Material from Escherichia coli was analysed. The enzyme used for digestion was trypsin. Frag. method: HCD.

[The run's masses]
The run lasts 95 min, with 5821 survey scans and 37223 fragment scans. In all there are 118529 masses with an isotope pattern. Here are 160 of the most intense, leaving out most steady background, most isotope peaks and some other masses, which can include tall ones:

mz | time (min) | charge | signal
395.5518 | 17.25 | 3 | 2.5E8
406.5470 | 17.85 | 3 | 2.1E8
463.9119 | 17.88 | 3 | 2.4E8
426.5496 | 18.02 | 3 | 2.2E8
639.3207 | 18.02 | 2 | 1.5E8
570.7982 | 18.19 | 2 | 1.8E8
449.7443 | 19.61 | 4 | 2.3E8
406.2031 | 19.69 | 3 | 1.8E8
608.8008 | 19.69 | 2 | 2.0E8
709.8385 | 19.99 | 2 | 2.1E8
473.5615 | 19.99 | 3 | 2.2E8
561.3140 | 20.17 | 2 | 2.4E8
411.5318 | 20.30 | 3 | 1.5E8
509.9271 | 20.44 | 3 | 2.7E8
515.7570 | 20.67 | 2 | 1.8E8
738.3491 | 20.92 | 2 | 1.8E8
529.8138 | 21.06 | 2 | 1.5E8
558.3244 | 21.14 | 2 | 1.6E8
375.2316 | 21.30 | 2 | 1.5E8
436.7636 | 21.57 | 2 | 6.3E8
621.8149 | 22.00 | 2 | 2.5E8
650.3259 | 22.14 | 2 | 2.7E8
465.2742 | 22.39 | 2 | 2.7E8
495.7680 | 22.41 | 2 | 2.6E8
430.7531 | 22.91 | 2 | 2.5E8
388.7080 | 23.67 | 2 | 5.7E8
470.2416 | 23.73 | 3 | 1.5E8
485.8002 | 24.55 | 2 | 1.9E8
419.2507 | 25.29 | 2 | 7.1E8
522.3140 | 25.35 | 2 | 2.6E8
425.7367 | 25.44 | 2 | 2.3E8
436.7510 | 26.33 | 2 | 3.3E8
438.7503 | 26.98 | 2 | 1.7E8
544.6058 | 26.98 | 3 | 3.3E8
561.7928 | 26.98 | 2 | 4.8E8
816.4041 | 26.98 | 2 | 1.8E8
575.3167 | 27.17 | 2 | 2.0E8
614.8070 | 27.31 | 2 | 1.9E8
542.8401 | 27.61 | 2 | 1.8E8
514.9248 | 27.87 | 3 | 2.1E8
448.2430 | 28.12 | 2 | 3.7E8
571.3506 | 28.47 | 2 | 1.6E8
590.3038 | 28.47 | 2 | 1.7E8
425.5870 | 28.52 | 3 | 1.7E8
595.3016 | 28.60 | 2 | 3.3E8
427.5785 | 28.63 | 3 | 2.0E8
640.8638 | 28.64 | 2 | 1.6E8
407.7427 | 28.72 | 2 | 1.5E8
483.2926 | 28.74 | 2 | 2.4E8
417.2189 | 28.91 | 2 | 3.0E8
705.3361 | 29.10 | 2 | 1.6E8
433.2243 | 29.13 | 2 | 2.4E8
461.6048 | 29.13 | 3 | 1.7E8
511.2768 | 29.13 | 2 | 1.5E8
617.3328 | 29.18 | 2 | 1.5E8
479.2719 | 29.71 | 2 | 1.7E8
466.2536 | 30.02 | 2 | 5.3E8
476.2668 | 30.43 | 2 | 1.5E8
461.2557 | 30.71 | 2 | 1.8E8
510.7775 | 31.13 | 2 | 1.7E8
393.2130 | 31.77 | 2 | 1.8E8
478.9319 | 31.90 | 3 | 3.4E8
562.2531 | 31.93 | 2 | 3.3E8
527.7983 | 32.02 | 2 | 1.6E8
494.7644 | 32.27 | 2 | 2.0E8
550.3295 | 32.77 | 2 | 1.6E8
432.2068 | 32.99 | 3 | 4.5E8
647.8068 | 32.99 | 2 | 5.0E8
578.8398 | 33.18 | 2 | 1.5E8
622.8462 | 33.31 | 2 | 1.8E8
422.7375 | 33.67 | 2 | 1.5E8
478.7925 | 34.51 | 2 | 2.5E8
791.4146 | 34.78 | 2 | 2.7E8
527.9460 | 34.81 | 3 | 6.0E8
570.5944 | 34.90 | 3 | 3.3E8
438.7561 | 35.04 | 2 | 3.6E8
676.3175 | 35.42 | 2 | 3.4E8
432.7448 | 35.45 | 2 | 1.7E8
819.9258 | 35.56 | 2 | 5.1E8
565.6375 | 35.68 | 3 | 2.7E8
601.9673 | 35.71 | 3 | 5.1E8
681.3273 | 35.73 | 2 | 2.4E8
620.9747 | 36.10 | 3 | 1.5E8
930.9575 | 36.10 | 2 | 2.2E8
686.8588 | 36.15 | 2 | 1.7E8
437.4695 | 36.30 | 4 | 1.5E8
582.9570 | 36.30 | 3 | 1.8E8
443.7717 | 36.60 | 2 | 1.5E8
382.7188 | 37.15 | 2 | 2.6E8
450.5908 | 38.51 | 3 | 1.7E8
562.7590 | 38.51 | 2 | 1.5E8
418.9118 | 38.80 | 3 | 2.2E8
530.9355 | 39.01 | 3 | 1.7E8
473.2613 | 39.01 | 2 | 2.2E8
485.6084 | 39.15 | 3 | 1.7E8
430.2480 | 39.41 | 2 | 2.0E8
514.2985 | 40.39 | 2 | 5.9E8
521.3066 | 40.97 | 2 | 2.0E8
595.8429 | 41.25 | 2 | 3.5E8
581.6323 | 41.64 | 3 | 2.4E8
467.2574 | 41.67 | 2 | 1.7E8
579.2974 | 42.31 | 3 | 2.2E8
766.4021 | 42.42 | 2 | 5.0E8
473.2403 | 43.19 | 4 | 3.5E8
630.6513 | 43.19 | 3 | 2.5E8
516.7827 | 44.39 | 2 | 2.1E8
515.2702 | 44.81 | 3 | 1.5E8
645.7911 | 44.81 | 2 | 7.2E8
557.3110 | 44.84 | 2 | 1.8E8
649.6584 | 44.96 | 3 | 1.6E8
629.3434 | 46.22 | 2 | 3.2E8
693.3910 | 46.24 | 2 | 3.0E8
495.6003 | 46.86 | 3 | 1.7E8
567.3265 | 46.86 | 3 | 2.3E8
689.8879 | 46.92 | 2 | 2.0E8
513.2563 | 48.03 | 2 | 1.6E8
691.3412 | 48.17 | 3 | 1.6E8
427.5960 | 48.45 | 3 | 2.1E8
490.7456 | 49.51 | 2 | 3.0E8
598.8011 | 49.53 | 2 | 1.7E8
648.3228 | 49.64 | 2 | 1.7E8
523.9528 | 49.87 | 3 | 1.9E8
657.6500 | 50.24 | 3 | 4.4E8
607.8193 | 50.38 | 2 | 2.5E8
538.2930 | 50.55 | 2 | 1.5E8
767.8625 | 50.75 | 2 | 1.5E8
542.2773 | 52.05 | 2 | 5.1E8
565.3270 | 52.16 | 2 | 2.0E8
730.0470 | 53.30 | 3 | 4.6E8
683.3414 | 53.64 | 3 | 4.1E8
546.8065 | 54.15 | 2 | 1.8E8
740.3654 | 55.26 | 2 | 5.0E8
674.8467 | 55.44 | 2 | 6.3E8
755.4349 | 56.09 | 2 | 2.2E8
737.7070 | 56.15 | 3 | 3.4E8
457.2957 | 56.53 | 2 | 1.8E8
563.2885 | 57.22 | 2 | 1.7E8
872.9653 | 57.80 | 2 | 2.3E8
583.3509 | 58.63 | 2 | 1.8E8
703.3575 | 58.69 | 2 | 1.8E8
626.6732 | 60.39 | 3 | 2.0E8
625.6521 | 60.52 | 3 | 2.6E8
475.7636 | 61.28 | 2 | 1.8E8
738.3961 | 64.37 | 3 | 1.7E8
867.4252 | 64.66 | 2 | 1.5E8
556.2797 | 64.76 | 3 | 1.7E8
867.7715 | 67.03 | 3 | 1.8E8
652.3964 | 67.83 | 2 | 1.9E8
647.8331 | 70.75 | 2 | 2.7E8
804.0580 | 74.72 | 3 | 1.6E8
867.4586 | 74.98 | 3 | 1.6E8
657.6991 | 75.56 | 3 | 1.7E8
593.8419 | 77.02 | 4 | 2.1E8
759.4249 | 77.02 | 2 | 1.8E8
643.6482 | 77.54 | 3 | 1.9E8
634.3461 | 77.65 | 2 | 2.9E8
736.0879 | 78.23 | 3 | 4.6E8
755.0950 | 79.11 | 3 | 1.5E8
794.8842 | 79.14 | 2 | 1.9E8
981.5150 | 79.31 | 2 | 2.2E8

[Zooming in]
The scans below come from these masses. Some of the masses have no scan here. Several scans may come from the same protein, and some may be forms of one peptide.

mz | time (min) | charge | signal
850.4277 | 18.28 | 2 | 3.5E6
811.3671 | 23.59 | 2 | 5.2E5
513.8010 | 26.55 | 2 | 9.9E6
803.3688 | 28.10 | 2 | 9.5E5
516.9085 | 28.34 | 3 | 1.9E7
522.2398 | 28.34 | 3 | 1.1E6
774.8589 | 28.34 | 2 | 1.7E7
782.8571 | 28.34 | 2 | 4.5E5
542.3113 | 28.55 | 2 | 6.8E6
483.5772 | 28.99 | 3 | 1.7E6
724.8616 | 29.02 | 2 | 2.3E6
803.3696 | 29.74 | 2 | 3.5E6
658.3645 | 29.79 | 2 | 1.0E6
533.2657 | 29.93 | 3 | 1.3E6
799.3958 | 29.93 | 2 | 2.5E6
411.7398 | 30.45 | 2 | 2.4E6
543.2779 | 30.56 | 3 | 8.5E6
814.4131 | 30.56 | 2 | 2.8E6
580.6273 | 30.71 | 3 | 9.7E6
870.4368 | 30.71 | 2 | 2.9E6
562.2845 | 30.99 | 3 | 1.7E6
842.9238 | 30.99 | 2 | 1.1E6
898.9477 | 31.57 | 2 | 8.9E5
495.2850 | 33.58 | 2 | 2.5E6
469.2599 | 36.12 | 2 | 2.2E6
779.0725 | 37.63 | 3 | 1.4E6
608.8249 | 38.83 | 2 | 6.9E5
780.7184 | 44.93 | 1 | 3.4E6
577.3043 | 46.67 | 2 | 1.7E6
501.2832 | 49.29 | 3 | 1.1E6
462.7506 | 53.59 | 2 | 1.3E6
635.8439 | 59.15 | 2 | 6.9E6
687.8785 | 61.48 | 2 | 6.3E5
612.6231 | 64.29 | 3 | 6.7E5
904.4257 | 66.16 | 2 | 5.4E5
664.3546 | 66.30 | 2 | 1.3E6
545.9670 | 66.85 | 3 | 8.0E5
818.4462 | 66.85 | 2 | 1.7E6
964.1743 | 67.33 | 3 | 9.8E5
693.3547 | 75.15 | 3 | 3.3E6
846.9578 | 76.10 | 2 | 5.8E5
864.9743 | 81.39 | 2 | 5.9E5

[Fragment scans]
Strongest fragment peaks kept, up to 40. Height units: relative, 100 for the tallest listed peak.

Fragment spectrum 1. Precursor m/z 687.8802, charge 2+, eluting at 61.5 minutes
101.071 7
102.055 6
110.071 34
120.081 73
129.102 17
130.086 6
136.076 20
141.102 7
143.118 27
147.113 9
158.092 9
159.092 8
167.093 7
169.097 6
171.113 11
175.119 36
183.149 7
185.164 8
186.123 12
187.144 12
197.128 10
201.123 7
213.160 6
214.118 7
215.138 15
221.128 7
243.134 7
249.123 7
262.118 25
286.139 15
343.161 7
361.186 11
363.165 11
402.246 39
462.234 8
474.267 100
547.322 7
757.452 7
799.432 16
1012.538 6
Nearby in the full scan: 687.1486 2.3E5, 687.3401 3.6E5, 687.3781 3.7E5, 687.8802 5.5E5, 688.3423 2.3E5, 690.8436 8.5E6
Best candidate: ITFNVIPDPTTR picked at isotope +1, probability 60%
Identified fragments: 120.081 imm. F | 158.092 y1-17 | 175.119 y1 | 185.164 internal-VI-28 | 186.123 internal-NV-28 | 187.144 a2 | 197.128 b2-18 | 213.160 internal-VI | 214.118 internal-NV | 215.138 b2 | 221.128 internal-TF-28 | 249.123 internal-TF | 262.118 internal-FN | 361.186 internal-FNV | 363.165 internal-TFN | 462.234 internal-TFNV | 474.267 y4 | 799.432 y7 | 1012.538 y9

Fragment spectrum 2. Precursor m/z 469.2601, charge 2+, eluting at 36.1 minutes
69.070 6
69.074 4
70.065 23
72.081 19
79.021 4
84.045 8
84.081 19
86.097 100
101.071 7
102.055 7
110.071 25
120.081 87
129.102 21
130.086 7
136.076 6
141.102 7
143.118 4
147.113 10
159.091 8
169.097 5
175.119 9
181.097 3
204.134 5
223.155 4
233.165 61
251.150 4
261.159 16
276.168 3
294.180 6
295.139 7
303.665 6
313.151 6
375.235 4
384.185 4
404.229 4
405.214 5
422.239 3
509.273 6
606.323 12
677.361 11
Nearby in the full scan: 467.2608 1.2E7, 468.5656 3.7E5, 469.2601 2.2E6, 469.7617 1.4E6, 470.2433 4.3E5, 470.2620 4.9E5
Best candidate: FIAPSQFK, probability 99%
Identified fragments: 70.065 imm. P | 84.045 imm. Q-17 | 84.081 imm. K-17 | 86.097 imm. L/I | 101.071 imm. Q | 120.081 imm. F | 129.102 y1-18 | 130.086 y1-17 | 141.102 internal-AP-28 | 147.113 y1 | 169.097 internal-AP | 233.165 a2 | 261.159 b2 | 276.168 y2-18 | 294.180 y2 | 295.139 internal-PSQ-18 | 303.665 y5^2 | 313.151 internal-PSQ | 384.185 internal-APSQ | 404.229 y3-18 | 405.214 y3-17 | 422.239 y3 | 509.273 y4 | 606.323 y5 | 677.361 y6

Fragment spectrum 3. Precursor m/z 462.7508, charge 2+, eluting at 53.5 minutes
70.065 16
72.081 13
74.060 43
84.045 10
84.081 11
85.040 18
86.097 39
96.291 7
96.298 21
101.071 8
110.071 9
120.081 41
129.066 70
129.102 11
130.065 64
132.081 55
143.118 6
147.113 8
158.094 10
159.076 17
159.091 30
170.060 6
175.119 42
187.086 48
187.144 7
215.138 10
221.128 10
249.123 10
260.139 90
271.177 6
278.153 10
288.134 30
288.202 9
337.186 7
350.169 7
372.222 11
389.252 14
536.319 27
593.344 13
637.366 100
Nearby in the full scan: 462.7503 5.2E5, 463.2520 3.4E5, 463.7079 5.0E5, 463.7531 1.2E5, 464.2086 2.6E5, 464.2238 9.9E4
Best candidate: TWTFTLR, probability 99%
Identified fragments: 74.060 a1 | 86.097 imm. L/I | 120.081 imm. F | 158.094 y1-17 | 159.091 imm. W | 175.119 y1 | 187.144 internal-TL-28 | 215.138 internal-TL | 221.128 internal-TF-28 | 249.123 internal-TF | 260.139 a2 | 271.177 y2-17 | 288.134 b2 | 288.202 y2 | 350.169 internal-TFT | 372.222 y3-17 | 389.252 y3 | 536.319 y4 | 637.366 y5

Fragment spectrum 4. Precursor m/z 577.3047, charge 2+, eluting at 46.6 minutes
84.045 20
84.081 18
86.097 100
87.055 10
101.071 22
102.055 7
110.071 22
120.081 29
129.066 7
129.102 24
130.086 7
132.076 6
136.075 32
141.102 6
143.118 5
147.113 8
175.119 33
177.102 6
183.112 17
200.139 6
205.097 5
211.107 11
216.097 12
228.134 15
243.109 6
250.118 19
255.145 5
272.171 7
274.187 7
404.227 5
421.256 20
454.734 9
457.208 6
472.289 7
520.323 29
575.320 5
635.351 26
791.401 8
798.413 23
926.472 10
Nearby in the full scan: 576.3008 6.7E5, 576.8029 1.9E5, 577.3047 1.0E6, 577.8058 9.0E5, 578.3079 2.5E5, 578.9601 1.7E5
Best candidate: LNQYDVFVR, probability 99%
Identified fragments: 84.045 imm. Q-17 | 86.097 imm. L/I | 87.055 imm. N | 101.071 imm. Q | 120.081 imm. F | 136.075 imm. Y | 175.119 y1 | 200.139 a2 | 211.107 b2-17 | 228.134 b2 | 243.109 internal-NQ | 274.187 y2 | 404.227 y3-17 | 421.256 y3 | 454.734 y7-18^2 | 520.323 y4 | 635.351 y5 | 798.413 y6 | 926.472 y7

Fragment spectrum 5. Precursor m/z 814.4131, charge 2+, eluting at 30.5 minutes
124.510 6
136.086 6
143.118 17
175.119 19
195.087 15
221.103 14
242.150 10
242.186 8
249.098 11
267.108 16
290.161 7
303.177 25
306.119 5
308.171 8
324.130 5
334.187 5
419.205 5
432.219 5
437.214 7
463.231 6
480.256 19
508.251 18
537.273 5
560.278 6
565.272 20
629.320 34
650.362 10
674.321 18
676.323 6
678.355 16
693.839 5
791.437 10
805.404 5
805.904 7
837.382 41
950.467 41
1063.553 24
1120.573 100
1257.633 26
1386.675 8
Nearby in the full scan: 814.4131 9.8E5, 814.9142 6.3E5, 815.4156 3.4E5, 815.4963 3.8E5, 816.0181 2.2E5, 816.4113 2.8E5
Best candidate: AGIEHGLLYNQEQR, probability 99%
Identified fragments: 175.119 y1 | 195.087 internal-HG | 242.150 b3 | 249.098 internal-EH-18 | 267.108 internal-EH | 303.177 y2 | 306.119 internal-EHG-18 | 308.171 internal-HGL | 324.130 internal-EHG | 432.219 y3 | 437.214 internal-GIEH | 480.256 a5 | 508.251 b5 | 537.273 a6 | 560.278 y4 | 565.272 b6 | 629.320 y10^2 | 650.362 a7 | 674.321 y5 | 678.355 b7 | 693.839 y11^2 | 791.437 b8 | 805.404 precursor-18^2 | 805.904 precursor-17^2 | 837.382 y6 | 950.467 y7 | 1063.553 y8 | 1120.573 y9 | 1257.633 y10 | 1386.675 y11

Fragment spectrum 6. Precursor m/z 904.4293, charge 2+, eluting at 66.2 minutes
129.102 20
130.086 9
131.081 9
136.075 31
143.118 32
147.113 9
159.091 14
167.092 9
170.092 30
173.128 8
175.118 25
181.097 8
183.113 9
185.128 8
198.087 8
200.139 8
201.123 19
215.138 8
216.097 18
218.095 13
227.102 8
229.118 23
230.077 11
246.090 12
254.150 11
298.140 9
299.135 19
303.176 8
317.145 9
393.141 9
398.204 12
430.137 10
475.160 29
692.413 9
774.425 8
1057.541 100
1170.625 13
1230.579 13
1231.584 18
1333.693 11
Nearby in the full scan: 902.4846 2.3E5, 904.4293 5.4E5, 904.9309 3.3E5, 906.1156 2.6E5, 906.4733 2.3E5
Best candidate: (+57.02)-GMNDYLPGETAIWQR, probability 70%
Identified fragments: 136.075 imm. Y | 159.091 imm. W | 175.118 y1 | 185.128 internal-AI | 218.095 a2 | 230.077 internal-ND | 246.090 b2 | 303.176 y2 | 393.141 internal-NDY | 475.160 b4 | 774.425 y6 | 1057.541 y9 | 1170.625 y10 | 1333.693 y11

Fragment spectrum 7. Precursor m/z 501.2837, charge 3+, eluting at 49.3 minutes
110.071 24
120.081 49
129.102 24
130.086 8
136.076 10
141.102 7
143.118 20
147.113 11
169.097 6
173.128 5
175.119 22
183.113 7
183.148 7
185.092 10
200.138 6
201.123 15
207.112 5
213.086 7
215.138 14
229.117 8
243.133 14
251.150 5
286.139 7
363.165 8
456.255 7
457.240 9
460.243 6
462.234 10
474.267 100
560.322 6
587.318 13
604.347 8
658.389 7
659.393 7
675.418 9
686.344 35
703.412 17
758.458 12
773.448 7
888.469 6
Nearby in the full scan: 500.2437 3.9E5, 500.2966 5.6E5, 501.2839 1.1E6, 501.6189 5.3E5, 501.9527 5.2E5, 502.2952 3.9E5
Best candidate: KITFNVIPDPTTR, probability 90%
Identified fragments: 120.081 imm. F | 175.119 y1 | 185.092 internal-PD-28 | 213.086 internal-PD | 215.138 internal-IT | 363.165 internal-TFN | 456.255 y4-18 | 457.240 y4-17 | 462.234 internal-TFNV | 474.267 y4 | 587.318 b5-17 | 604.347 b5 | 675.418 a6 | 686.344 y6 | 703.412 b6

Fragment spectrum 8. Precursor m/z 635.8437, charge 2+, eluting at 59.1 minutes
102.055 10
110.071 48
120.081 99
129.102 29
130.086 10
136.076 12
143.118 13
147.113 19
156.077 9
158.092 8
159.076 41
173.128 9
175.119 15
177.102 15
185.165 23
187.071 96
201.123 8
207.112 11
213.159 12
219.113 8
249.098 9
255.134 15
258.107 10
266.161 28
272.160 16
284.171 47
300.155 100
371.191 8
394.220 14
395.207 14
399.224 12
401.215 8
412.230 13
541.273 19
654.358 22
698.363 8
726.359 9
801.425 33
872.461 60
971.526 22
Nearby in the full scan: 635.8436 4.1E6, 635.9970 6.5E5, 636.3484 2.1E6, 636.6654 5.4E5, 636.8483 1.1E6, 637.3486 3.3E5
Best candidate: DALVAFLEQHK, probability 99%
Identified fragments: 102.055 imm. E | 110.071 imm. H | 120.081 imm. F | 129.102 y1-18 | 130.086 y1-17 | 147.113 y1 | 159.076 a2 | 185.165 internal-LV-28 | 187.071 b2 | 213.159 internal-LV | 219.113 internal-AF | 258.107 internal-EQ | 266.161 y2-18 | 272.160 a3 | 284.171 y2 | 300.155 b3 | 371.191 internal-LEQ | 394.220 y3-18 | 395.207 y3-17 | 399.224 b4 | 401.215 y6^2 | 412.230 y3 | 541.273 y4 | 654.358 y5 | 801.425 y6 | 872.461 y7 | 971.526 y8

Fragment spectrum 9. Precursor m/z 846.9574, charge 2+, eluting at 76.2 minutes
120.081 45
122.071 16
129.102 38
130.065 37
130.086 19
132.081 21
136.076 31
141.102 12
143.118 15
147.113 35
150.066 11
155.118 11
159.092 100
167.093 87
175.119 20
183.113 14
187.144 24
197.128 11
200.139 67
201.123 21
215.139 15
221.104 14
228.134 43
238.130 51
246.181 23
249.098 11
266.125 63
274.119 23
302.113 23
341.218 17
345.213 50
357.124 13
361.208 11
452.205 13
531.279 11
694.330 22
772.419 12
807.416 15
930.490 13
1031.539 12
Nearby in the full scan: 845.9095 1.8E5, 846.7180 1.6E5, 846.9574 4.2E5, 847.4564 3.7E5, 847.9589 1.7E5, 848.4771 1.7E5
Best candidate: H(+57.02)AWLELANQIVDVK, probability 45%; else (+57.02)-HAWLELANQIVDVK, probability 20%
Same sequence; the site is what is uncertain.
Identified fragments (first sequence): 129.102 y1-18 | 130.086 y1-17 | 147.113 y1 | 159.092 imm. W | 167.093 a1 | 238.130 a2 | 246.181 y2 | 266.125 b2 | 341.218 internal-QIV | 361.208 y3 | 452.205 b3 | 694.330 b5 | 807.416 b6

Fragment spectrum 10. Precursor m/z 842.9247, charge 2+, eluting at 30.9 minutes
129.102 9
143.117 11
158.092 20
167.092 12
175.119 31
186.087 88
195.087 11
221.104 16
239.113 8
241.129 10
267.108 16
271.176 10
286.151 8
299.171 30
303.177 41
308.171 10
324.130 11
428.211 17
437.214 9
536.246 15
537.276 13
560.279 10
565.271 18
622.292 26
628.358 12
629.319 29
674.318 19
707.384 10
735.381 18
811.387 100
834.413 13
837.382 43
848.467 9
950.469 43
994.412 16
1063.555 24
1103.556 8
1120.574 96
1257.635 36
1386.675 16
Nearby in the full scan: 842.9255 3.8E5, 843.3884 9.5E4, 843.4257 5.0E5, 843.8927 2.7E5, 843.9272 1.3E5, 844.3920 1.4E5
Against scan 5, the neutral mass is about 57.02 Da heavier. Recurring here: scan 5's y5, y6, y7, y8, y9, y10, y10^2 and y11. Moved by the same mass: that scan's b3 to 299.171, b5 to 565.271, b6 to 622.292, b7 to 735.381, b8 to 848.467.
Best candidate: (+57.02)-AGIEHGLLYNQEQR, probability 75%
Identified fragments: 158.092 a2 | 167.092 internal-HG-28 | 175.119 y1 | 186.087 b2 | 195.087 internal-HG | 239.113 internal-EH-28 | 267.108 internal-EH | 271.176 a3 | 286.151 y2-17 | 299.171 b3 | 303.177 y2 | 308.171 internal-HGL | 324.130 internal-EHG | 428.211 b4 | 437.214 internal-GIEH | 537.276 a5 | 560.279 y4 | 565.271 b5 | 622.292 b6 | 629.319 y10^2 | 674.318 y5 | 707.384 a7 | 735.381 b7 | 834.413 precursor-17^2 | 837.382 y6 | 848.467 b8 | 950.469 y7 | 1063.555 y8 | 1103.556 y9-17 | 1120.574 y9 | 1257.635 y10 | 1386.675 y11

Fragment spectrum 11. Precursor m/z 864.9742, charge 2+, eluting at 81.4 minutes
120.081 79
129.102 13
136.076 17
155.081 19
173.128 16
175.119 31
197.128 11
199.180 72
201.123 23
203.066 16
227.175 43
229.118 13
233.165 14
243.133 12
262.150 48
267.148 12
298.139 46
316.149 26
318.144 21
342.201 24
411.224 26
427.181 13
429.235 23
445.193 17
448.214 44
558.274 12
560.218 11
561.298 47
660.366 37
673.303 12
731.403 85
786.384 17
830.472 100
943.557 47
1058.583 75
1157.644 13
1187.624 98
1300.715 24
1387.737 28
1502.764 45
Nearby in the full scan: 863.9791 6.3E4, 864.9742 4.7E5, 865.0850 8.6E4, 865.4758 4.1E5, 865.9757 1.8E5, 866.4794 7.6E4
Best candidate: LLDSLEDIVAVLGESR, probability 99%
Identified fragments: 173.128 internal-SL-28 | 175.119 y1 | 199.180 a2 | 201.123 internal-SL | 203.066 internal-DS | 227.175 b2 | 229.118 internal-LD | 243.133 internal-LE | 262.150 y2 | 298.139 internal-LDS-18 | 316.149 internal-LDS | 342.201 b3 | 411.224 b4-18 | 429.235 b4 | 445.193 internal-DSLE | 448.214 y4 | 561.298 y5 | 660.366 y6 | 731.403 y7 | 786.384 b7 | 830.472 y8 | 943.557 y9 | 1058.583 y10 | 1187.624 y11 | 1300.715 y12 | 1387.737 y13 | 1502.764 y14

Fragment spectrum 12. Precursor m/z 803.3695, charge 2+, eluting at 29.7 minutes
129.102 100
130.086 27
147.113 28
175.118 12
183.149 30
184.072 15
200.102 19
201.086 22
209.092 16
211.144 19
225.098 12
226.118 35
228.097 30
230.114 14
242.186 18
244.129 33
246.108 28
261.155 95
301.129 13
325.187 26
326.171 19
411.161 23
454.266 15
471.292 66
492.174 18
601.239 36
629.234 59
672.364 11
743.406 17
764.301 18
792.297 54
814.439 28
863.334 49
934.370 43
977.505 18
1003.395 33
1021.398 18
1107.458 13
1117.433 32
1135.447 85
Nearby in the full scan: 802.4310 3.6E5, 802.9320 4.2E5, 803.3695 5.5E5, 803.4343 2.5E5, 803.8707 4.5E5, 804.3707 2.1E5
Best candidate: (+57.02)-STMDHYAASNPLNK, probability 75%
Identified fragments: 129.102 y1-18 | 130.086 y1-17 | 147.113 y1 | 183.149 internal-PL-28 | 211.144 internal-PL | 228.097 b2-18 | 230.114 internal-AAS | 244.129 y2-17 | 246.108 b2 | 261.155 y2 | 301.129 internal-HY | 325.187 internal-NPL | 454.266 y4-17 | 471.292 y4 | 492.174 b4 | 601.239 a5 | 629.234 b5 | 672.364 y6 | 743.406 y7 | 764.301 a6 | 792.297 b6 | 814.439 y8 | 863.334 b7 | 934.370 b8 | 977.505 y9 | 1003.395 b9-18 | 1021.398 b9 | 1117.433 b10-18 | 1135.447 b10

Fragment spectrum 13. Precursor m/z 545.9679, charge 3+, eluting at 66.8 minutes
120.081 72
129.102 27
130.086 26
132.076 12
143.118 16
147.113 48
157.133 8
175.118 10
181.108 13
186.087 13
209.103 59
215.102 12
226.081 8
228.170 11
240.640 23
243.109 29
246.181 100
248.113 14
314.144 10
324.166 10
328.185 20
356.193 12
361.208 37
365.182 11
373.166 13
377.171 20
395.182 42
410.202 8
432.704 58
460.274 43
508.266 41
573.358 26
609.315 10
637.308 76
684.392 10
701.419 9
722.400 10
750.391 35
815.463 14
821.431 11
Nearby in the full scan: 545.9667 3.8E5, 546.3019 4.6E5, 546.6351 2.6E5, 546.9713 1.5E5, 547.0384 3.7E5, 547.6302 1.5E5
Best candidate: HAWLELANQIVDVK, probability 99%
Identified fragments: 129.102 y1-18 | 130.086 y1-17 | 147.113 y1 | 181.108 y3^2 | 186.087 internal-AN | 209.103 b2 | 215.102 internal-VD | 228.170 y2-18 | 243.109 internal-NQ | 246.181 y2 | 314.144 internal-ANQ | 328.185 internal-IVD | 356.193 internal-NQI | 361.208 y3 | 377.171 b3-18 | 395.182 b3 | 460.274 y4 | 508.266 b4 | 573.358 y5 | 609.315 a5 | 637.308 b5 | 684.392 y6-17 | 701.419 y6 | 722.400 a6 | 750.391 b6 | 815.463 y7 | 821.431 b7

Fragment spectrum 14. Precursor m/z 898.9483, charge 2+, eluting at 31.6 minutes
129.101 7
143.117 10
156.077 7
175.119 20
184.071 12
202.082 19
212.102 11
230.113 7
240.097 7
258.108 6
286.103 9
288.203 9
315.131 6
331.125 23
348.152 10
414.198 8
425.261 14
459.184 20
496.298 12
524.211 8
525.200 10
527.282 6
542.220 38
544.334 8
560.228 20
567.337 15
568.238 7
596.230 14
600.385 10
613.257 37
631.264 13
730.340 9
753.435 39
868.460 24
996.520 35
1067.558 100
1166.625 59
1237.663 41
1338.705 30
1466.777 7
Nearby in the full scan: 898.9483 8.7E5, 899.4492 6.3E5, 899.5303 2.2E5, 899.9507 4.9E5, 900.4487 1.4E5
Best candidate: (+57.02)-SGEQTAVAQDSVAAHLR, probability 75%
Identified fragments: 175.119 y1 | 184.071 b2-18 | 202.082 b2 | 212.102 internal-QT-18 | 230.113 internal-QT | 240.097 internal-EQ-18 | 258.108 internal-EQ | 288.203 y2 | 315.131 internal-GEQ | 331.125 b3 | 414.198 internal-VAQD | 425.261 y3 | 459.184 b4 | 496.298 y4 | 542.220 b5-18 | 560.228 b5 | 567.337 y5 | 613.257 b6-18 | 631.264 b6 | 730.340 b7 | 753.435 y7 | 868.460 y8 | 996.520 y9 | 1067.558 y10 | 1166.625 y11 | 1237.663 y12 | 1338.705 y13 | 1466.777 y14

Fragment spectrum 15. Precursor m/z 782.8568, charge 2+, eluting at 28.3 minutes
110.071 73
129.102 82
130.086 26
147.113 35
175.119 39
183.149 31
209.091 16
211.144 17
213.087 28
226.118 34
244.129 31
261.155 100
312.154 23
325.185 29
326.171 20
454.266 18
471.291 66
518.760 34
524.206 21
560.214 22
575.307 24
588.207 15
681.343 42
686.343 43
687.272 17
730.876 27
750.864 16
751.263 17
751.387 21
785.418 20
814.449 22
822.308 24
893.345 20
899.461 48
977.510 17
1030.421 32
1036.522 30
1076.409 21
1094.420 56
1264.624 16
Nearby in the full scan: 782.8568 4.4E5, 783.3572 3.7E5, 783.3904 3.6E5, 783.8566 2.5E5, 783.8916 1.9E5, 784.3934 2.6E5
Best candidate: STM(+15.99)DHYAASNPLNK, probability 99%
Identified fragments: 110.071 imm. H | 129.102 y1-18 | 130.086 y1-17 | 147.113 y1 | 183.149 internal-PL-28 | 211.144 internal-PL | 244.129 y2-17 | 261.155 y2 | 325.185 internal-NPL | 454.266 y4-17 | 471.291 y4 | 524.206 b5-64 | 560.214 a5 | 588.207 b5 | 687.272 b6-64 | 751.263 b6 | 814.449 y8 | 822.308 b7 | 893.345 b8 | 977.510 y9 | 1030.421 b10-64 | 1076.409 b10-18 | 1094.420 b10

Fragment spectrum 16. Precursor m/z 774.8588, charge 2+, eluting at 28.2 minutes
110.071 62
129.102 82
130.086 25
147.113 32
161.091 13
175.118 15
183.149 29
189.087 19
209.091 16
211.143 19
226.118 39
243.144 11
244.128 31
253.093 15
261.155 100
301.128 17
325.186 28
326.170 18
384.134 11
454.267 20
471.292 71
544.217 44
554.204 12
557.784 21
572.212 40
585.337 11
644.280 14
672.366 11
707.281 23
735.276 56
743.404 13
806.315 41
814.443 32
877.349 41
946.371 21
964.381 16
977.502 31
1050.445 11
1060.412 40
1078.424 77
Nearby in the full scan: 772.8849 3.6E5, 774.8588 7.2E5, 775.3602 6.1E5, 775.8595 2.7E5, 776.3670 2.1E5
Compared with scan 15, this peptide measures about 16.00 Da lighter. Recurring here: that scan's y1, y2, y4, y8 and y9. Moved by the same mass: that scan's b5 to 572.212, b6 to 735.276, b7 to 806.315, b8 to 877.349, b10 to 1078.424.
Best candidate: STMDHYAASNPLNK, probability 99%
Identified fragments: 110.071 imm. H | 129.102 y1-18 | 130.086 y1-17 | 147.113 y1 | 161.091 a2 | 183.149 internal-PL-28 | 189.087 b2 | 211.143 internal-PL | 243.144 y2-18 | 244.128 y2-17 | 253.093 internal-DH | 261.155 y2 | 301.128 internal-HY | 325.186 internal-NPL | 384.134 internal-MDH | 454.267 y4-17 | 471.292 y4 | 544.217 a5 | 554.204 b5-18 | 557.784 y10^2 | 572.212 b5 | 585.337 y5 | 672.366 y6 | 707.281 a6 | 735.276 b6 | 743.404 y7 | 806.315 b7 | 814.443 y8 | 877.349 b8 | 946.371 b9-18 | 964.381 b9 | 977.502 y9 | 1060.412 b10-18 | 1078.424 b10

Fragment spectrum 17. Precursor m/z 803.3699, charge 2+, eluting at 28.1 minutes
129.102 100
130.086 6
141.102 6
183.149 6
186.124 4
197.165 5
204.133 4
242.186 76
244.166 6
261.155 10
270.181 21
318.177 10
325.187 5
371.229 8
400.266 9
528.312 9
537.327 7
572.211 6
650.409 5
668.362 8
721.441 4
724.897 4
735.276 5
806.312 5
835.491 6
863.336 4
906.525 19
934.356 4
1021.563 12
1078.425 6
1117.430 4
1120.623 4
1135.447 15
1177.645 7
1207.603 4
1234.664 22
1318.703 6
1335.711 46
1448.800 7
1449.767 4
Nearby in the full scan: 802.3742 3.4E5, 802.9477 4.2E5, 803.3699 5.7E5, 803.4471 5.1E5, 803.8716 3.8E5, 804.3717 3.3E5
Best candidate: unknown

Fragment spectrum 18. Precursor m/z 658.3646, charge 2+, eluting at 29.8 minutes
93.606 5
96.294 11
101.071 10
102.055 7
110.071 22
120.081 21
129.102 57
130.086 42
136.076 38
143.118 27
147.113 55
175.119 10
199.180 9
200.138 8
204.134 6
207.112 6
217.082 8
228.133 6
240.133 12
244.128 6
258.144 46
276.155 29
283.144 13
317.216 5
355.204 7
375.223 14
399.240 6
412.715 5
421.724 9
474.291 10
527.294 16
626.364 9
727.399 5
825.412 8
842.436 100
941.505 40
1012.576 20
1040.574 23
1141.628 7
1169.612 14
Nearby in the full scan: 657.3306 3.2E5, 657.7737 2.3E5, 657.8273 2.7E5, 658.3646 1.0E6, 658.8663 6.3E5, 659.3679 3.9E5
Best candidate: RAIGEVTDVVEK, probability 99%
Identified fragments: 102.055 imm. E | 129.102 y1-18 | 130.086 y1-17 | 147.113 y1 | 217.082 internal-TD | 258.144 y2-18 | 276.155 y2 | 355.204 b7-18^2 | 375.223 y3 | 412.715 b8-18^2 | 421.724 b8^2 | 474.291 y4 | 527.294 b5 | 626.364 b6 | 825.412 b8-17 | 842.436 b8 | 941.505 b9 | 1012.576 a10 | 1040.574 b10 | 1169.612 b11

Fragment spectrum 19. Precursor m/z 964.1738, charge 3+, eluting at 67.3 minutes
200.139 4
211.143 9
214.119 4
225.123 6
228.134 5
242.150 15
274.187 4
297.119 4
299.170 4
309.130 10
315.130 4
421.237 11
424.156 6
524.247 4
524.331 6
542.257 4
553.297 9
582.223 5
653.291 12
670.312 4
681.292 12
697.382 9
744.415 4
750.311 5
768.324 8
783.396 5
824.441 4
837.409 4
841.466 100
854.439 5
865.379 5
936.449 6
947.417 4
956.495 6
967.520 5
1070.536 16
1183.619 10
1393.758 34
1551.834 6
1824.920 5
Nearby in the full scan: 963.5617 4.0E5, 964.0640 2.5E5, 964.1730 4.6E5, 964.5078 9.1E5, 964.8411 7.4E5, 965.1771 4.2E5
Best candidate: LQEGQNIALVSDAGTPLINDPGYHLVR, probability 95%
Identified fragments: 200.139 internal-NI-28 | 211.143 internal-PL | 225.123 b2-17 | 228.134 internal-NI | 242.150 b2 | 274.187 y2 | 297.119 internal-QEG-18 | 299.170 internal-NIA | 315.130 internal-QEG | 421.237 y7^2 | 524.331 y4 | 553.297 internal-PLIND | 653.291 b6-17 | 670.312 b6 | 697.382 y12^2 | 744.415 y6 | 783.396 b7 | 824.441 y7-17 | 837.409 b8-17 | 841.466 y7 | 854.439 b8 | 956.495 y8 | 967.520 b9 | 1070.536 y9 | 1183.619 y10 | 1393.758 y12 | 1551.834 y14 | 1824.920 y17

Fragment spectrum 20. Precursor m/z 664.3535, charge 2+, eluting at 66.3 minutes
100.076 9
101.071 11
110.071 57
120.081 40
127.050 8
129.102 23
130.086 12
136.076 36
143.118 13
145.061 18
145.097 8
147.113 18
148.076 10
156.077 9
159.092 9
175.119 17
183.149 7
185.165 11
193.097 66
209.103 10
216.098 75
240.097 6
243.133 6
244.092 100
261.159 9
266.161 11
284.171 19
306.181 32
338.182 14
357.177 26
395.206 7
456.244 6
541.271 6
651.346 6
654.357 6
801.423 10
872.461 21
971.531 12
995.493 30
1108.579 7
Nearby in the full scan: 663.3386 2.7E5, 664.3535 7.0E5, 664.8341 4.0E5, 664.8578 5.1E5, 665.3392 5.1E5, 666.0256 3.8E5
Compared with scan 8, the neutral mass is about 57.02 Da heavier. Recurring here: that scan's y1, y2, y4, y5, y6, y7 and y8. Moved by the same mass: scan 8's b2 to 244.092, b3 to 357.177, b4 to 456.244.
Best candidate: (+57.02)-DALVAFLEQHK, probability 50%; else D(+57.02)ALVAFLEQHK, probability 15%
Same sequence; the site is what is uncertain.
Identified fragments (first sequence): 101.071 imm. Q | 110.071 imm. H | 120.081 imm. F | 129.102 y1-18 | 130.086 y1-17 | 145.061 a1 | 147.113 y1 | 216.098 a2 | 243.133 internal-LE | 244.092 b2 | 261.159 internal-FL | 266.161 y2-18 | 284.171 y2 | 357.177 b3 | 395.206 y3-17 | 456.244 b4 | 541.271 y4 | 654.357 y5 | 801.423 y6 | 872.461 y7 | 971.531 y8

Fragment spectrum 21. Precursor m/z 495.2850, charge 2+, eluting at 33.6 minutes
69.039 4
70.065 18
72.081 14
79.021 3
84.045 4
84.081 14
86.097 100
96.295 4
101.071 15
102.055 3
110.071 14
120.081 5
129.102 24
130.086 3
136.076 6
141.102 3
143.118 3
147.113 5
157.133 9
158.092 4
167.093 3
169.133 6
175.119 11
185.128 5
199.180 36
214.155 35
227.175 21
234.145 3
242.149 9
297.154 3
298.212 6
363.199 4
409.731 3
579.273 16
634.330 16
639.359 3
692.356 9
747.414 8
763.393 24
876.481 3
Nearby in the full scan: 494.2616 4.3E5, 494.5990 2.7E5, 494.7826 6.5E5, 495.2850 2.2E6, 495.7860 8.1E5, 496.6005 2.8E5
Best candidate: LLALSETSR, probability 99%
Identified fragments: 84.045 imm. E-18 | 86.097 imm. L/I | 102.055 imm. E | 157.133 internal-LA-28 | 158.092 y1-17 | 175.119 y1 | 185.128 internal-LA | 199.180 a2 | 227.175 b2 | 298.212 b3 | 363.199 y3 | 579.273 y5 | 692.356 y6 | 763.393 y7 | 876.481 y8

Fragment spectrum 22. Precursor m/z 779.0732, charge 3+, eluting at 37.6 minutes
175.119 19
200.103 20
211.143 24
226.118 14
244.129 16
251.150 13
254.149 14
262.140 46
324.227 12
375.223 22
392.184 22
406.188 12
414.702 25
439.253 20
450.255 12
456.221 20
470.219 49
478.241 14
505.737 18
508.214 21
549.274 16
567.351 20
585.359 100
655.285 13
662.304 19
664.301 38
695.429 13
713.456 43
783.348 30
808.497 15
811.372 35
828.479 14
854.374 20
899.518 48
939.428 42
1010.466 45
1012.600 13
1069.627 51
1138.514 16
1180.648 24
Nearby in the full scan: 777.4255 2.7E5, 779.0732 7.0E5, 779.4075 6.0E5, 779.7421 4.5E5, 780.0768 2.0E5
Best candidate: (+57.02)-VPSHADFQAQQGLADKPLIDK, probability 70%
Identified fragments: 200.103 internal-QA | 211.143 internal-PL | 244.129 y2-18 | 254.149 b2 | 262.140 y2 | 324.227 internal-PLI | 375.223 y3 | 406.188 b7^2 | 439.253 internal-PLID | 456.221 internal-QAQQ | 470.219 b8^2 | 478.241 b4 | 505.737 b9^2 | 508.214 internal-PSHAD | 549.274 b5 | 567.351 y5-18 | 585.359 y5 | 655.285 internal-PSHADF | 662.304 b12^2 | 664.301 b6 | 713.456 y6 | 811.372 b7 | 828.479 y7 | 899.518 y8 | 939.428 b8 | 1010.466 b9 | 1012.600 y9 | 1069.627 y10 | 1138.514 b10 | 1180.648 y11-17

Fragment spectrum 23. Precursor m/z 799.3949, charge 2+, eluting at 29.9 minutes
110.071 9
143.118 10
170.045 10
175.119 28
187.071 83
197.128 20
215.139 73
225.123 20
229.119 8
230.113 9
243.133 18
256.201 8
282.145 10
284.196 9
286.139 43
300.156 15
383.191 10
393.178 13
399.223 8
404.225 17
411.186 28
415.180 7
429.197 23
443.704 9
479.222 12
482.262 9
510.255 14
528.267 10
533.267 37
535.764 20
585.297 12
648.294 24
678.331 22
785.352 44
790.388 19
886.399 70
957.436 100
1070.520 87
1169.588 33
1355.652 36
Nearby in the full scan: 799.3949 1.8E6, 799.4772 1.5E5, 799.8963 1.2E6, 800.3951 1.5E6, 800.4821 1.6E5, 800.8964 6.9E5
Best candidate: EIGEVLATHDETQR, probability 99%
Identified fragments: 110.071 imm. H | 175.119 y1 | 187.071 internal-GE | 215.139 a2 | 225.123 b2-18 | 229.119 internal-EV | 230.113 internal-TQ | 243.133 b2 | 282.145 b3-18 | 284.196 internal-VLA | 286.139 internal-GEV | 300.156 b3 | 399.223 internal-IGEV | 404.225 y3 | 411.186 b4-18 | 429.197 b4 | 443.704 y7^2 | 479.222 y8^2 | 510.255 b5-18 | 528.267 b5 | 533.267 y4 | 535.764 y9^2 | 585.297 y10^2 | 648.294 y5 | 678.331 y12^2 | 785.352 y6 | 790.388 precursor-18^2 | 886.399 y7 | 957.436 y8 | 1070.520 y9 | 1169.588 y10 | 1355.652 y12

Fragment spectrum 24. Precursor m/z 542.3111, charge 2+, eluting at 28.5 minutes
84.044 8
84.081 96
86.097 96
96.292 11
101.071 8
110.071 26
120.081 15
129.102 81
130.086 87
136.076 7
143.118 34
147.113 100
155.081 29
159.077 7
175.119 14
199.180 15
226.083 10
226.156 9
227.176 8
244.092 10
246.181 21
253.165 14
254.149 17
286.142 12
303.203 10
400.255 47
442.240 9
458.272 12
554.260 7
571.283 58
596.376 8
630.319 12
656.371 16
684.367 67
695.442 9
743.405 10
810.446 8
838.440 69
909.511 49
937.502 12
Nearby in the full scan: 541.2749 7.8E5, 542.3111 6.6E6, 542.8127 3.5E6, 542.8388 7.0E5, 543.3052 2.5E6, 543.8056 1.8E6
Best candidate: (+57.02)-LRDELPGVK, probability 60%; else LRD(+57.02)ELPGVK, probability 10%
Same sequence; the site is what is uncertain.
Identified fragments (first sequence): 84.044 imm. E-18 | 84.081 imm. K-17 | 86.097 imm. L/I | 129.102 y1-18 | 130.086 y1-17 | 143.118 a1 | 147.113 y1 | 155.081 internal-PG | 246.181 y2 | 254.149 internal-PGV | 286.142 b4^2 | 303.203 y3 | 400.255 y4 | 442.240 b3 | 554.260 b4-17 | 571.283 b4 | 656.371 a5 | 684.367 b5 | 810.446 a7 | 838.440 b7 | 909.511 a8 | 937.502 b8

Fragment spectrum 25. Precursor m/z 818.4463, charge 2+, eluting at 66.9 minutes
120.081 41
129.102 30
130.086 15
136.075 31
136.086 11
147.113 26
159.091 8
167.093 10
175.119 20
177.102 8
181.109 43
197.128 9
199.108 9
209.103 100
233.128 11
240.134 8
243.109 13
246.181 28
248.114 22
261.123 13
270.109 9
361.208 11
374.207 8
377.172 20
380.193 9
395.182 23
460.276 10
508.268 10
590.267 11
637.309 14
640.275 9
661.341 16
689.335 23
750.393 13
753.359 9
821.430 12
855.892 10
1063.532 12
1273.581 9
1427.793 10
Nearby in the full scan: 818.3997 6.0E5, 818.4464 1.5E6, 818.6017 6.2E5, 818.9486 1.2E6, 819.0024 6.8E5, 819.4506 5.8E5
The same neutral mass as scan 13, at another charge and at about the same time. Shared peaks include scan 13's b4, b5, b6, b7, y1, y2, y3 and y4.
Best candidate: HAWLELANQIVDVK, probability 99%
Identified fragments: 129.102 y1-18 | 130.086 y1-17 | 147.113 y1 | 159.091 imm. W | 181.109 a2 | 209.103 b2 | 243.109 internal-NQ | 246.181 y2 | 361.208 y3 | 377.172 b3-18 | 395.182 b3 | 460.276 y4 | 508.268 b4 | 637.309 b5 | 750.393 b6 | 821.430 b7 | 1063.532 b9 | 1427.793 y12

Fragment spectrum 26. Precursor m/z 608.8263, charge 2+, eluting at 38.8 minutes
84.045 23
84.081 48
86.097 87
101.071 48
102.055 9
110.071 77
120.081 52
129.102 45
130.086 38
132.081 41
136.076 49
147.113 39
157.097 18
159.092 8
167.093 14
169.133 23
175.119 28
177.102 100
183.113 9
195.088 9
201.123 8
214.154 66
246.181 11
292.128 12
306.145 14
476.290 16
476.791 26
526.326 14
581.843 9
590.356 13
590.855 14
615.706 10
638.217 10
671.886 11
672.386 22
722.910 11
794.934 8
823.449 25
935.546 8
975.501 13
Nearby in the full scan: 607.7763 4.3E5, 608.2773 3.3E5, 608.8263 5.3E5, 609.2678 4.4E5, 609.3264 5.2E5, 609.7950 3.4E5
Best candidate: (+57.02)-AIGEVTDVVEK, probability 35%
Identified fragments: 84.045 imm. E-18 | 84.081 imm. K-17 | 86.097 imm. L/I | 101.071 a1 | 102.055 imm. E | 129.102 y1-18 | 130.086 y1-17 | 147.113 y1 | 214.154 a2 | 975.501 y9

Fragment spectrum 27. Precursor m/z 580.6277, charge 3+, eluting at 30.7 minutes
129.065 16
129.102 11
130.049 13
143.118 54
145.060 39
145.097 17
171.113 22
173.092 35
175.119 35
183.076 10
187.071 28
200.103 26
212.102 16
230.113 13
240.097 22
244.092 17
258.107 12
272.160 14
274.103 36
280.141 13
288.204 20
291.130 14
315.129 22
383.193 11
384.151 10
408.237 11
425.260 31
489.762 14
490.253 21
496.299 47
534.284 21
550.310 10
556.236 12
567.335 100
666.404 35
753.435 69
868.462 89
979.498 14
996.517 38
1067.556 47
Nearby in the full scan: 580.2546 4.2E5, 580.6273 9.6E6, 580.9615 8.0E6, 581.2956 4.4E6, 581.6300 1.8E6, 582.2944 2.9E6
Best candidate: SGEQTAVAQDSVAAHLR, probability 99%
Identified fragments: 143.118 internal-AV-28 | 145.060 b2 | 145.097 internal-TA-28 | 171.113 internal-AV | 173.092 internal-TA | 175.119 y1 | 187.071 internal-GE | 200.103 internal-AQ | 212.102 internal-QT-18 | 230.113 internal-QT | 240.097 internal-EQ-18 | 244.092 internal-QD | 258.107 internal-EQ | 272.160 internal-TAV | 274.103 b3 | 280.141 internal-AAH | 288.204 y2 | 315.129 internal-GEQ | 384.151 b4-18 | 408.237 y3-17 | 425.260 y3 | 489.762 y9-18^2 | 490.253 y9-17^2 | 496.299 y4 | 534.284 y10^2 | 550.310 y5-17 | 556.236 b6-18 | 567.335 y5 | 666.404 y6 | 753.435 y7 | 868.462 y8 | 979.498 y9-17 | 996.517 y9 | 1067.556 y10

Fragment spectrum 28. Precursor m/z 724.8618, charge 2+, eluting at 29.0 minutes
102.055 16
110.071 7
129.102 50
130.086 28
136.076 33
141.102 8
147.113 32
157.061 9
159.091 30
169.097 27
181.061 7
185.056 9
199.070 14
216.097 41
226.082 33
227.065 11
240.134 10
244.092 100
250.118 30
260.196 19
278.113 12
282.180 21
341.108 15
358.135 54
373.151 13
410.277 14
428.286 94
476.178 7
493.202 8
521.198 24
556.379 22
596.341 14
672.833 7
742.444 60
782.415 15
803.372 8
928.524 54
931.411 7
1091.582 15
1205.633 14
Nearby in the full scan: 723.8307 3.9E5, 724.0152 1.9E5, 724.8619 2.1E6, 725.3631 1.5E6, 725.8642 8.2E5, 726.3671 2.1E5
Best candidate: NENYWGEKPAIK, probability 99%
Identified fragments: 102.055 imm. E | 129.102 y1-18 | 130.086 y1-17 | 136.076 imm. Y | 141.102 internal-PA-28 | 147.113 y1 | 159.091 imm. W | 169.097 internal-PA | 216.097 a2 | 226.082 b2-18 | 227.065 b2-17 | 244.092 b2 | 250.118 internal-NY-28 | 260.196 y2 | 278.113 internal-NY | 282.180 internal-PAI | 341.108 b3-17 | 358.135 b3 | 373.151 internal-WGE | 410.277 y4-18 | 428.286 y4 | 493.202 a4 | 521.198 b4 | 556.379 y5 | 742.444 y7 | 928.524 y8 | 1091.582 y9 | 1205.633 y10

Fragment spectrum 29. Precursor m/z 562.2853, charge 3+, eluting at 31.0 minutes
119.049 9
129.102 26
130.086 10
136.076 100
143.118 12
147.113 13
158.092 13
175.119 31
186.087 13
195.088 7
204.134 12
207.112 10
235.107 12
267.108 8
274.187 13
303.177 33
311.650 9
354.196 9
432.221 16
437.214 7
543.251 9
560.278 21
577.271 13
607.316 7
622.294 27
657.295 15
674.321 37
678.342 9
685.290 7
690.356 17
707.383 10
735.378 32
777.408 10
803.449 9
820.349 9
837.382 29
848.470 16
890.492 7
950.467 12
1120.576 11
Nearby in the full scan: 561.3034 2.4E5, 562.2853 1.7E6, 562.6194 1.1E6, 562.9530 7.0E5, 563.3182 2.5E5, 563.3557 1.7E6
Relative to scan 5, the neutral mass is about 57.02 Da heavier. Shared peaks include that scan's y1, y2, y3, y4, y5, y6, y7 and y9. Moved by the same mass: scan 5's b6 to 622.294, b7 to 735.378.
Best candidate: (+57.02)-AGIEHGLLYNQEQR, probability 75%
Identified fragments: 136.076 imm. Y | 158.092 a2 | 175.119 y1 | 186.087 b2 | 195.088 internal-HG | 267.108 internal-EH | 303.177 y2 | 311.650 b6^2 | 432.221 y3 | 437.214 internal-GIEH | 543.251 y4-17 | 560.278 y4 | 622.294 b6 | 657.295 y5-17 | 674.321 y5 | 707.383 a7 | 735.378 b7 | 837.382 y6 | 950.467 y7 | 1120.576 y9

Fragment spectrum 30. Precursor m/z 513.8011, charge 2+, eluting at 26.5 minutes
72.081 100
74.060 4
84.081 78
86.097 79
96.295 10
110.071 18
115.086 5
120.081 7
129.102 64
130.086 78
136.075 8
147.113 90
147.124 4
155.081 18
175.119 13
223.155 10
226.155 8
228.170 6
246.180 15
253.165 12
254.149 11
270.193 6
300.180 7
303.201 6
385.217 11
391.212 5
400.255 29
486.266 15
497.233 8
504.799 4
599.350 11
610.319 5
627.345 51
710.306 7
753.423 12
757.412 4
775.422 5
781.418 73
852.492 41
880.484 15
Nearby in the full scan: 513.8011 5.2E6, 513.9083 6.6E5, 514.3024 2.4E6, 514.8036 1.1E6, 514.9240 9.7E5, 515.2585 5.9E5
Best candidate: LRDELPGVK, probability 99%
Identified fragments: 72.081 imm. V | 84.081 imm. K-17 | 86.097 imm. L/I | 129.102 y1-18 | 130.086 y1-17 | 147.113 y1 | 155.081 internal-PG | 228.170 y2-18 | 246.180 y2 | 253.165 b2-17 | 254.149 internal-PGV | 270.193 b2 | 303.201 y3 | 385.217 b3 | 391.212 b7^2 | 400.255 y4 | 497.233 b4-17 | 504.799 precursor-18^2 | 599.350 a5 | 610.319 b5-17 | 627.345 b5 | 753.423 a7 | 757.412 y7 | 781.418 b7 | 852.492 a8 | 880.484 b8

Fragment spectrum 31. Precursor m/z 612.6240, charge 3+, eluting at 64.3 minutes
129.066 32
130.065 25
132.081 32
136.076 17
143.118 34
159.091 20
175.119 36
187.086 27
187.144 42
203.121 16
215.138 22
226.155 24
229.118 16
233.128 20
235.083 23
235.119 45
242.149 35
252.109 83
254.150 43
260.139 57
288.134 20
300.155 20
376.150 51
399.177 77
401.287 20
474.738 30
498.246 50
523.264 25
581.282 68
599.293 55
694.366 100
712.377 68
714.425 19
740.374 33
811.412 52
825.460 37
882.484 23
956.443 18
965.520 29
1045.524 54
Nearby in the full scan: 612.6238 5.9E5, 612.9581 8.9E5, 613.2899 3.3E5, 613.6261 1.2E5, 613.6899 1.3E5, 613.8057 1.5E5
Best candidate: TWGAPYDPHAFLSSMR, probability 90%
Identified fragments: 136.076 imm. Y | 159.091 imm. W | 175.119 y1 | 260.139 a2 | 288.134 b2 | 376.150 internal-PYD | 474.738 y8^2 | 523.264 y9^2 | 740.374 y6 | 811.412 y7 | 1045.524 y9

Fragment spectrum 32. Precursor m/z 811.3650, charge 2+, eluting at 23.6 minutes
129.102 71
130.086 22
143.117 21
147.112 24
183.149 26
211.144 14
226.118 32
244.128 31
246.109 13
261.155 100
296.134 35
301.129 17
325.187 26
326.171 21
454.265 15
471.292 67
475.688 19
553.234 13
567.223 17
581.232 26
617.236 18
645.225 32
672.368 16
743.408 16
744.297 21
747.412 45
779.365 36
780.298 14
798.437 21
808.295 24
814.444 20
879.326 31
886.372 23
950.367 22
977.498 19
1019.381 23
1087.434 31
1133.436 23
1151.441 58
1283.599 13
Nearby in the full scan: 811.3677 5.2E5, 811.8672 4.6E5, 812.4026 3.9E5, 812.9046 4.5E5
Relative to scan 15, this peptide measures about 57.02 Da heavier. Shared peaks include scan 15's y1, y2, y4, y8 and y9. Moved by the same mass: that scan's b5 to 645.225, b6 to 808.295, b7 to 879.326, b8 to 950.367, b10 to 1151.441.
Best candidate: (+57.02)-STM(+15.99)DHYAASNPLNK, probability 60%
Identified fragments: 129.102 y1-18 | 130.086 y1-17 | 147.112 y1 | 183.149 internal-PL-28 | 211.144 internal-PL | 244.128 y2-17 | 246.109 b2 | 261.155 y2 | 301.129 internal-HY | 325.187 internal-NPL | 454.265 y4-17 | 471.292 y4 | 475.688 b8^2 | 567.223 b10-18^2 | 581.232 b5-64 | 617.236 a5 | 645.225 b5 | 672.368 y6 | 743.408 y7 | 744.297 b6-64 | 779.365 precursor-64^2 | 780.298 a6 | 808.295 b6 | 814.444 y8 | 879.326 b7 | 886.372 b8-64 | 950.367 b8 | 977.498 y9 | 1019.381 b9-18 | 1133.436 b10-18 | 1151.441 b10

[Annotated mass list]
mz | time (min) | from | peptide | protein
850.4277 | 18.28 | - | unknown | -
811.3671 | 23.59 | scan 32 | (+57.02)-STM(+15.99)DHYAASNPLNK (uncertain) | cydB, if the peptide is right
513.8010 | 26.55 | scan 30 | LRDELPGVK | hisS
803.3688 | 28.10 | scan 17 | unknown | -
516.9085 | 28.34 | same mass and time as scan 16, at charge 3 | STMDHYAASNPLNK | cydB
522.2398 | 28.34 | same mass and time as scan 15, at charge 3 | STM(+15.99)DHYAASNPLNK | cydB
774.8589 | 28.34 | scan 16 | STMDHYAASNPLNK | cydB
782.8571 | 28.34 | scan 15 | STM(+15.99)DHYAASNPLNK | cydB
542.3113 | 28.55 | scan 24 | (+57.02)-LRDELPGVK (uncertain) | hisS, if the peptide is right
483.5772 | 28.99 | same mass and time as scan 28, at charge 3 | NENYWGEKPAIK | nikA
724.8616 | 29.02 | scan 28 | NENYWGEKPAIK | nikA
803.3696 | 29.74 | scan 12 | (+57.02)-STMDHYAASNPLNK (uncertain) | cydB, if the peptide is right
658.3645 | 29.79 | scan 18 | RAIGEVTDVVEK | hisS
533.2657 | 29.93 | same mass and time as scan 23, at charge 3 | EIGEVLATHDETQR | nikA
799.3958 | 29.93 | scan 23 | EIGEVLATHDETQR | nikA
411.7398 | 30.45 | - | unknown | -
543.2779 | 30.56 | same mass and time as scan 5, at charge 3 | AGIEHGLLYNQEQR | hisS
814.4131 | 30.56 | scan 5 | AGIEHGLLYNQEQR | hisS
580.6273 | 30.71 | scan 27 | SGEQTAVAQDSVAAHLR | hisS
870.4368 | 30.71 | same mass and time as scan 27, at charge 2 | SGEQTAVAQDSVAAHLR | hisS
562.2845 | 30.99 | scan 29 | (+57.02)-AGIEHGLLYNQEQR (uncertain) | hisS, if the peptide is right
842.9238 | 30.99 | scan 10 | (+57.02)-AGIEHGLLYNQEQR (uncertain) | hisS, if the peptide is right
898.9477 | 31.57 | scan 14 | (+57.02)-SGEQTAVAQDSVAAHLR (uncertain) | hisS, if the peptide is right
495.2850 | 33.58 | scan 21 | LLALSETSR | ispD
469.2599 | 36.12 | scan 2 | FIAPSQFK | nikA
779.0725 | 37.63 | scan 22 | (+57.02)-VPSHADFQAQQGLADKPLIDK (uncertain) | nikA, if the peptide is right
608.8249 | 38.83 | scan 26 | (+57.02)-AIGEVTDVVEK (only a guess) | hisS, if the peptide is right
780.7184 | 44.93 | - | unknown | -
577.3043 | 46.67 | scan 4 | LNQYDVFVR | nikA
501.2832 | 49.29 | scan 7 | KITFNVIPDPTTR | nikA
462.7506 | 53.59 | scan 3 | TWTFTLR | nikA
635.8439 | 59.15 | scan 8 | DALVAFLEQHK | hisS
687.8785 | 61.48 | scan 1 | ITFNVIPDPTTR picked at isotope +1 (uncertain) | nikA, if the peptide is right
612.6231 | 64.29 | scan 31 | TWGAPYDPHAFLSSMR | nikA
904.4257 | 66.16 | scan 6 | (+57.02)-GMNDYLPGETAIWQR (uncertain) | hisS, if the peptide is right
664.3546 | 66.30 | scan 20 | (+57.02)-DALVAFLEQHK (uncertain) | hisS, if the peptide is right
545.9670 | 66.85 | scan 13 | HAWLELANQIVDVK | nikA
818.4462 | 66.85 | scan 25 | HAWLELANQIVDVK | nikA
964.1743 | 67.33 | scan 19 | LQEGQNIALVSDAGTPLINDPGYHLVR | rsmI
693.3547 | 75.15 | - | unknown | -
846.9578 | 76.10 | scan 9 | H(+57.02)AWLELANQIVDVK (only a guess) | nikA, if the peptide is right
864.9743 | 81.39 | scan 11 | LLDSLEDIVAVLGESR | rsmI

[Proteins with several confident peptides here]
- Scans 2, 3, 4, 7, 13, 23, 25, 28 and 31: 8 peptides of Nickel-binding periplasmic protein (nikA, P33590). These scans cover residues 84-90, 120-133, 163-170, 194-227, 419-434 and 456-469 of its 524 residues. Scans 1, 9 and 22 may belong here too.
- Scans 5, 8, 18, 27 and 30: 5 peptides of Histidine--tRNA ligase (hisS, P60908). These scans cover residues 54-65, 91-104, 179-189, 351-359 and 404-420 of its 424 residues. Scans 6, 10, 14, 20, 24, 26 and 29 may belong here too.
- Scans 11 and 19: 2 peptides of Ribosomal RNA small subunit methyltransferase I (rsmI, P67088). These scans cover residues 81-107 and 175-190 of its 286 residues.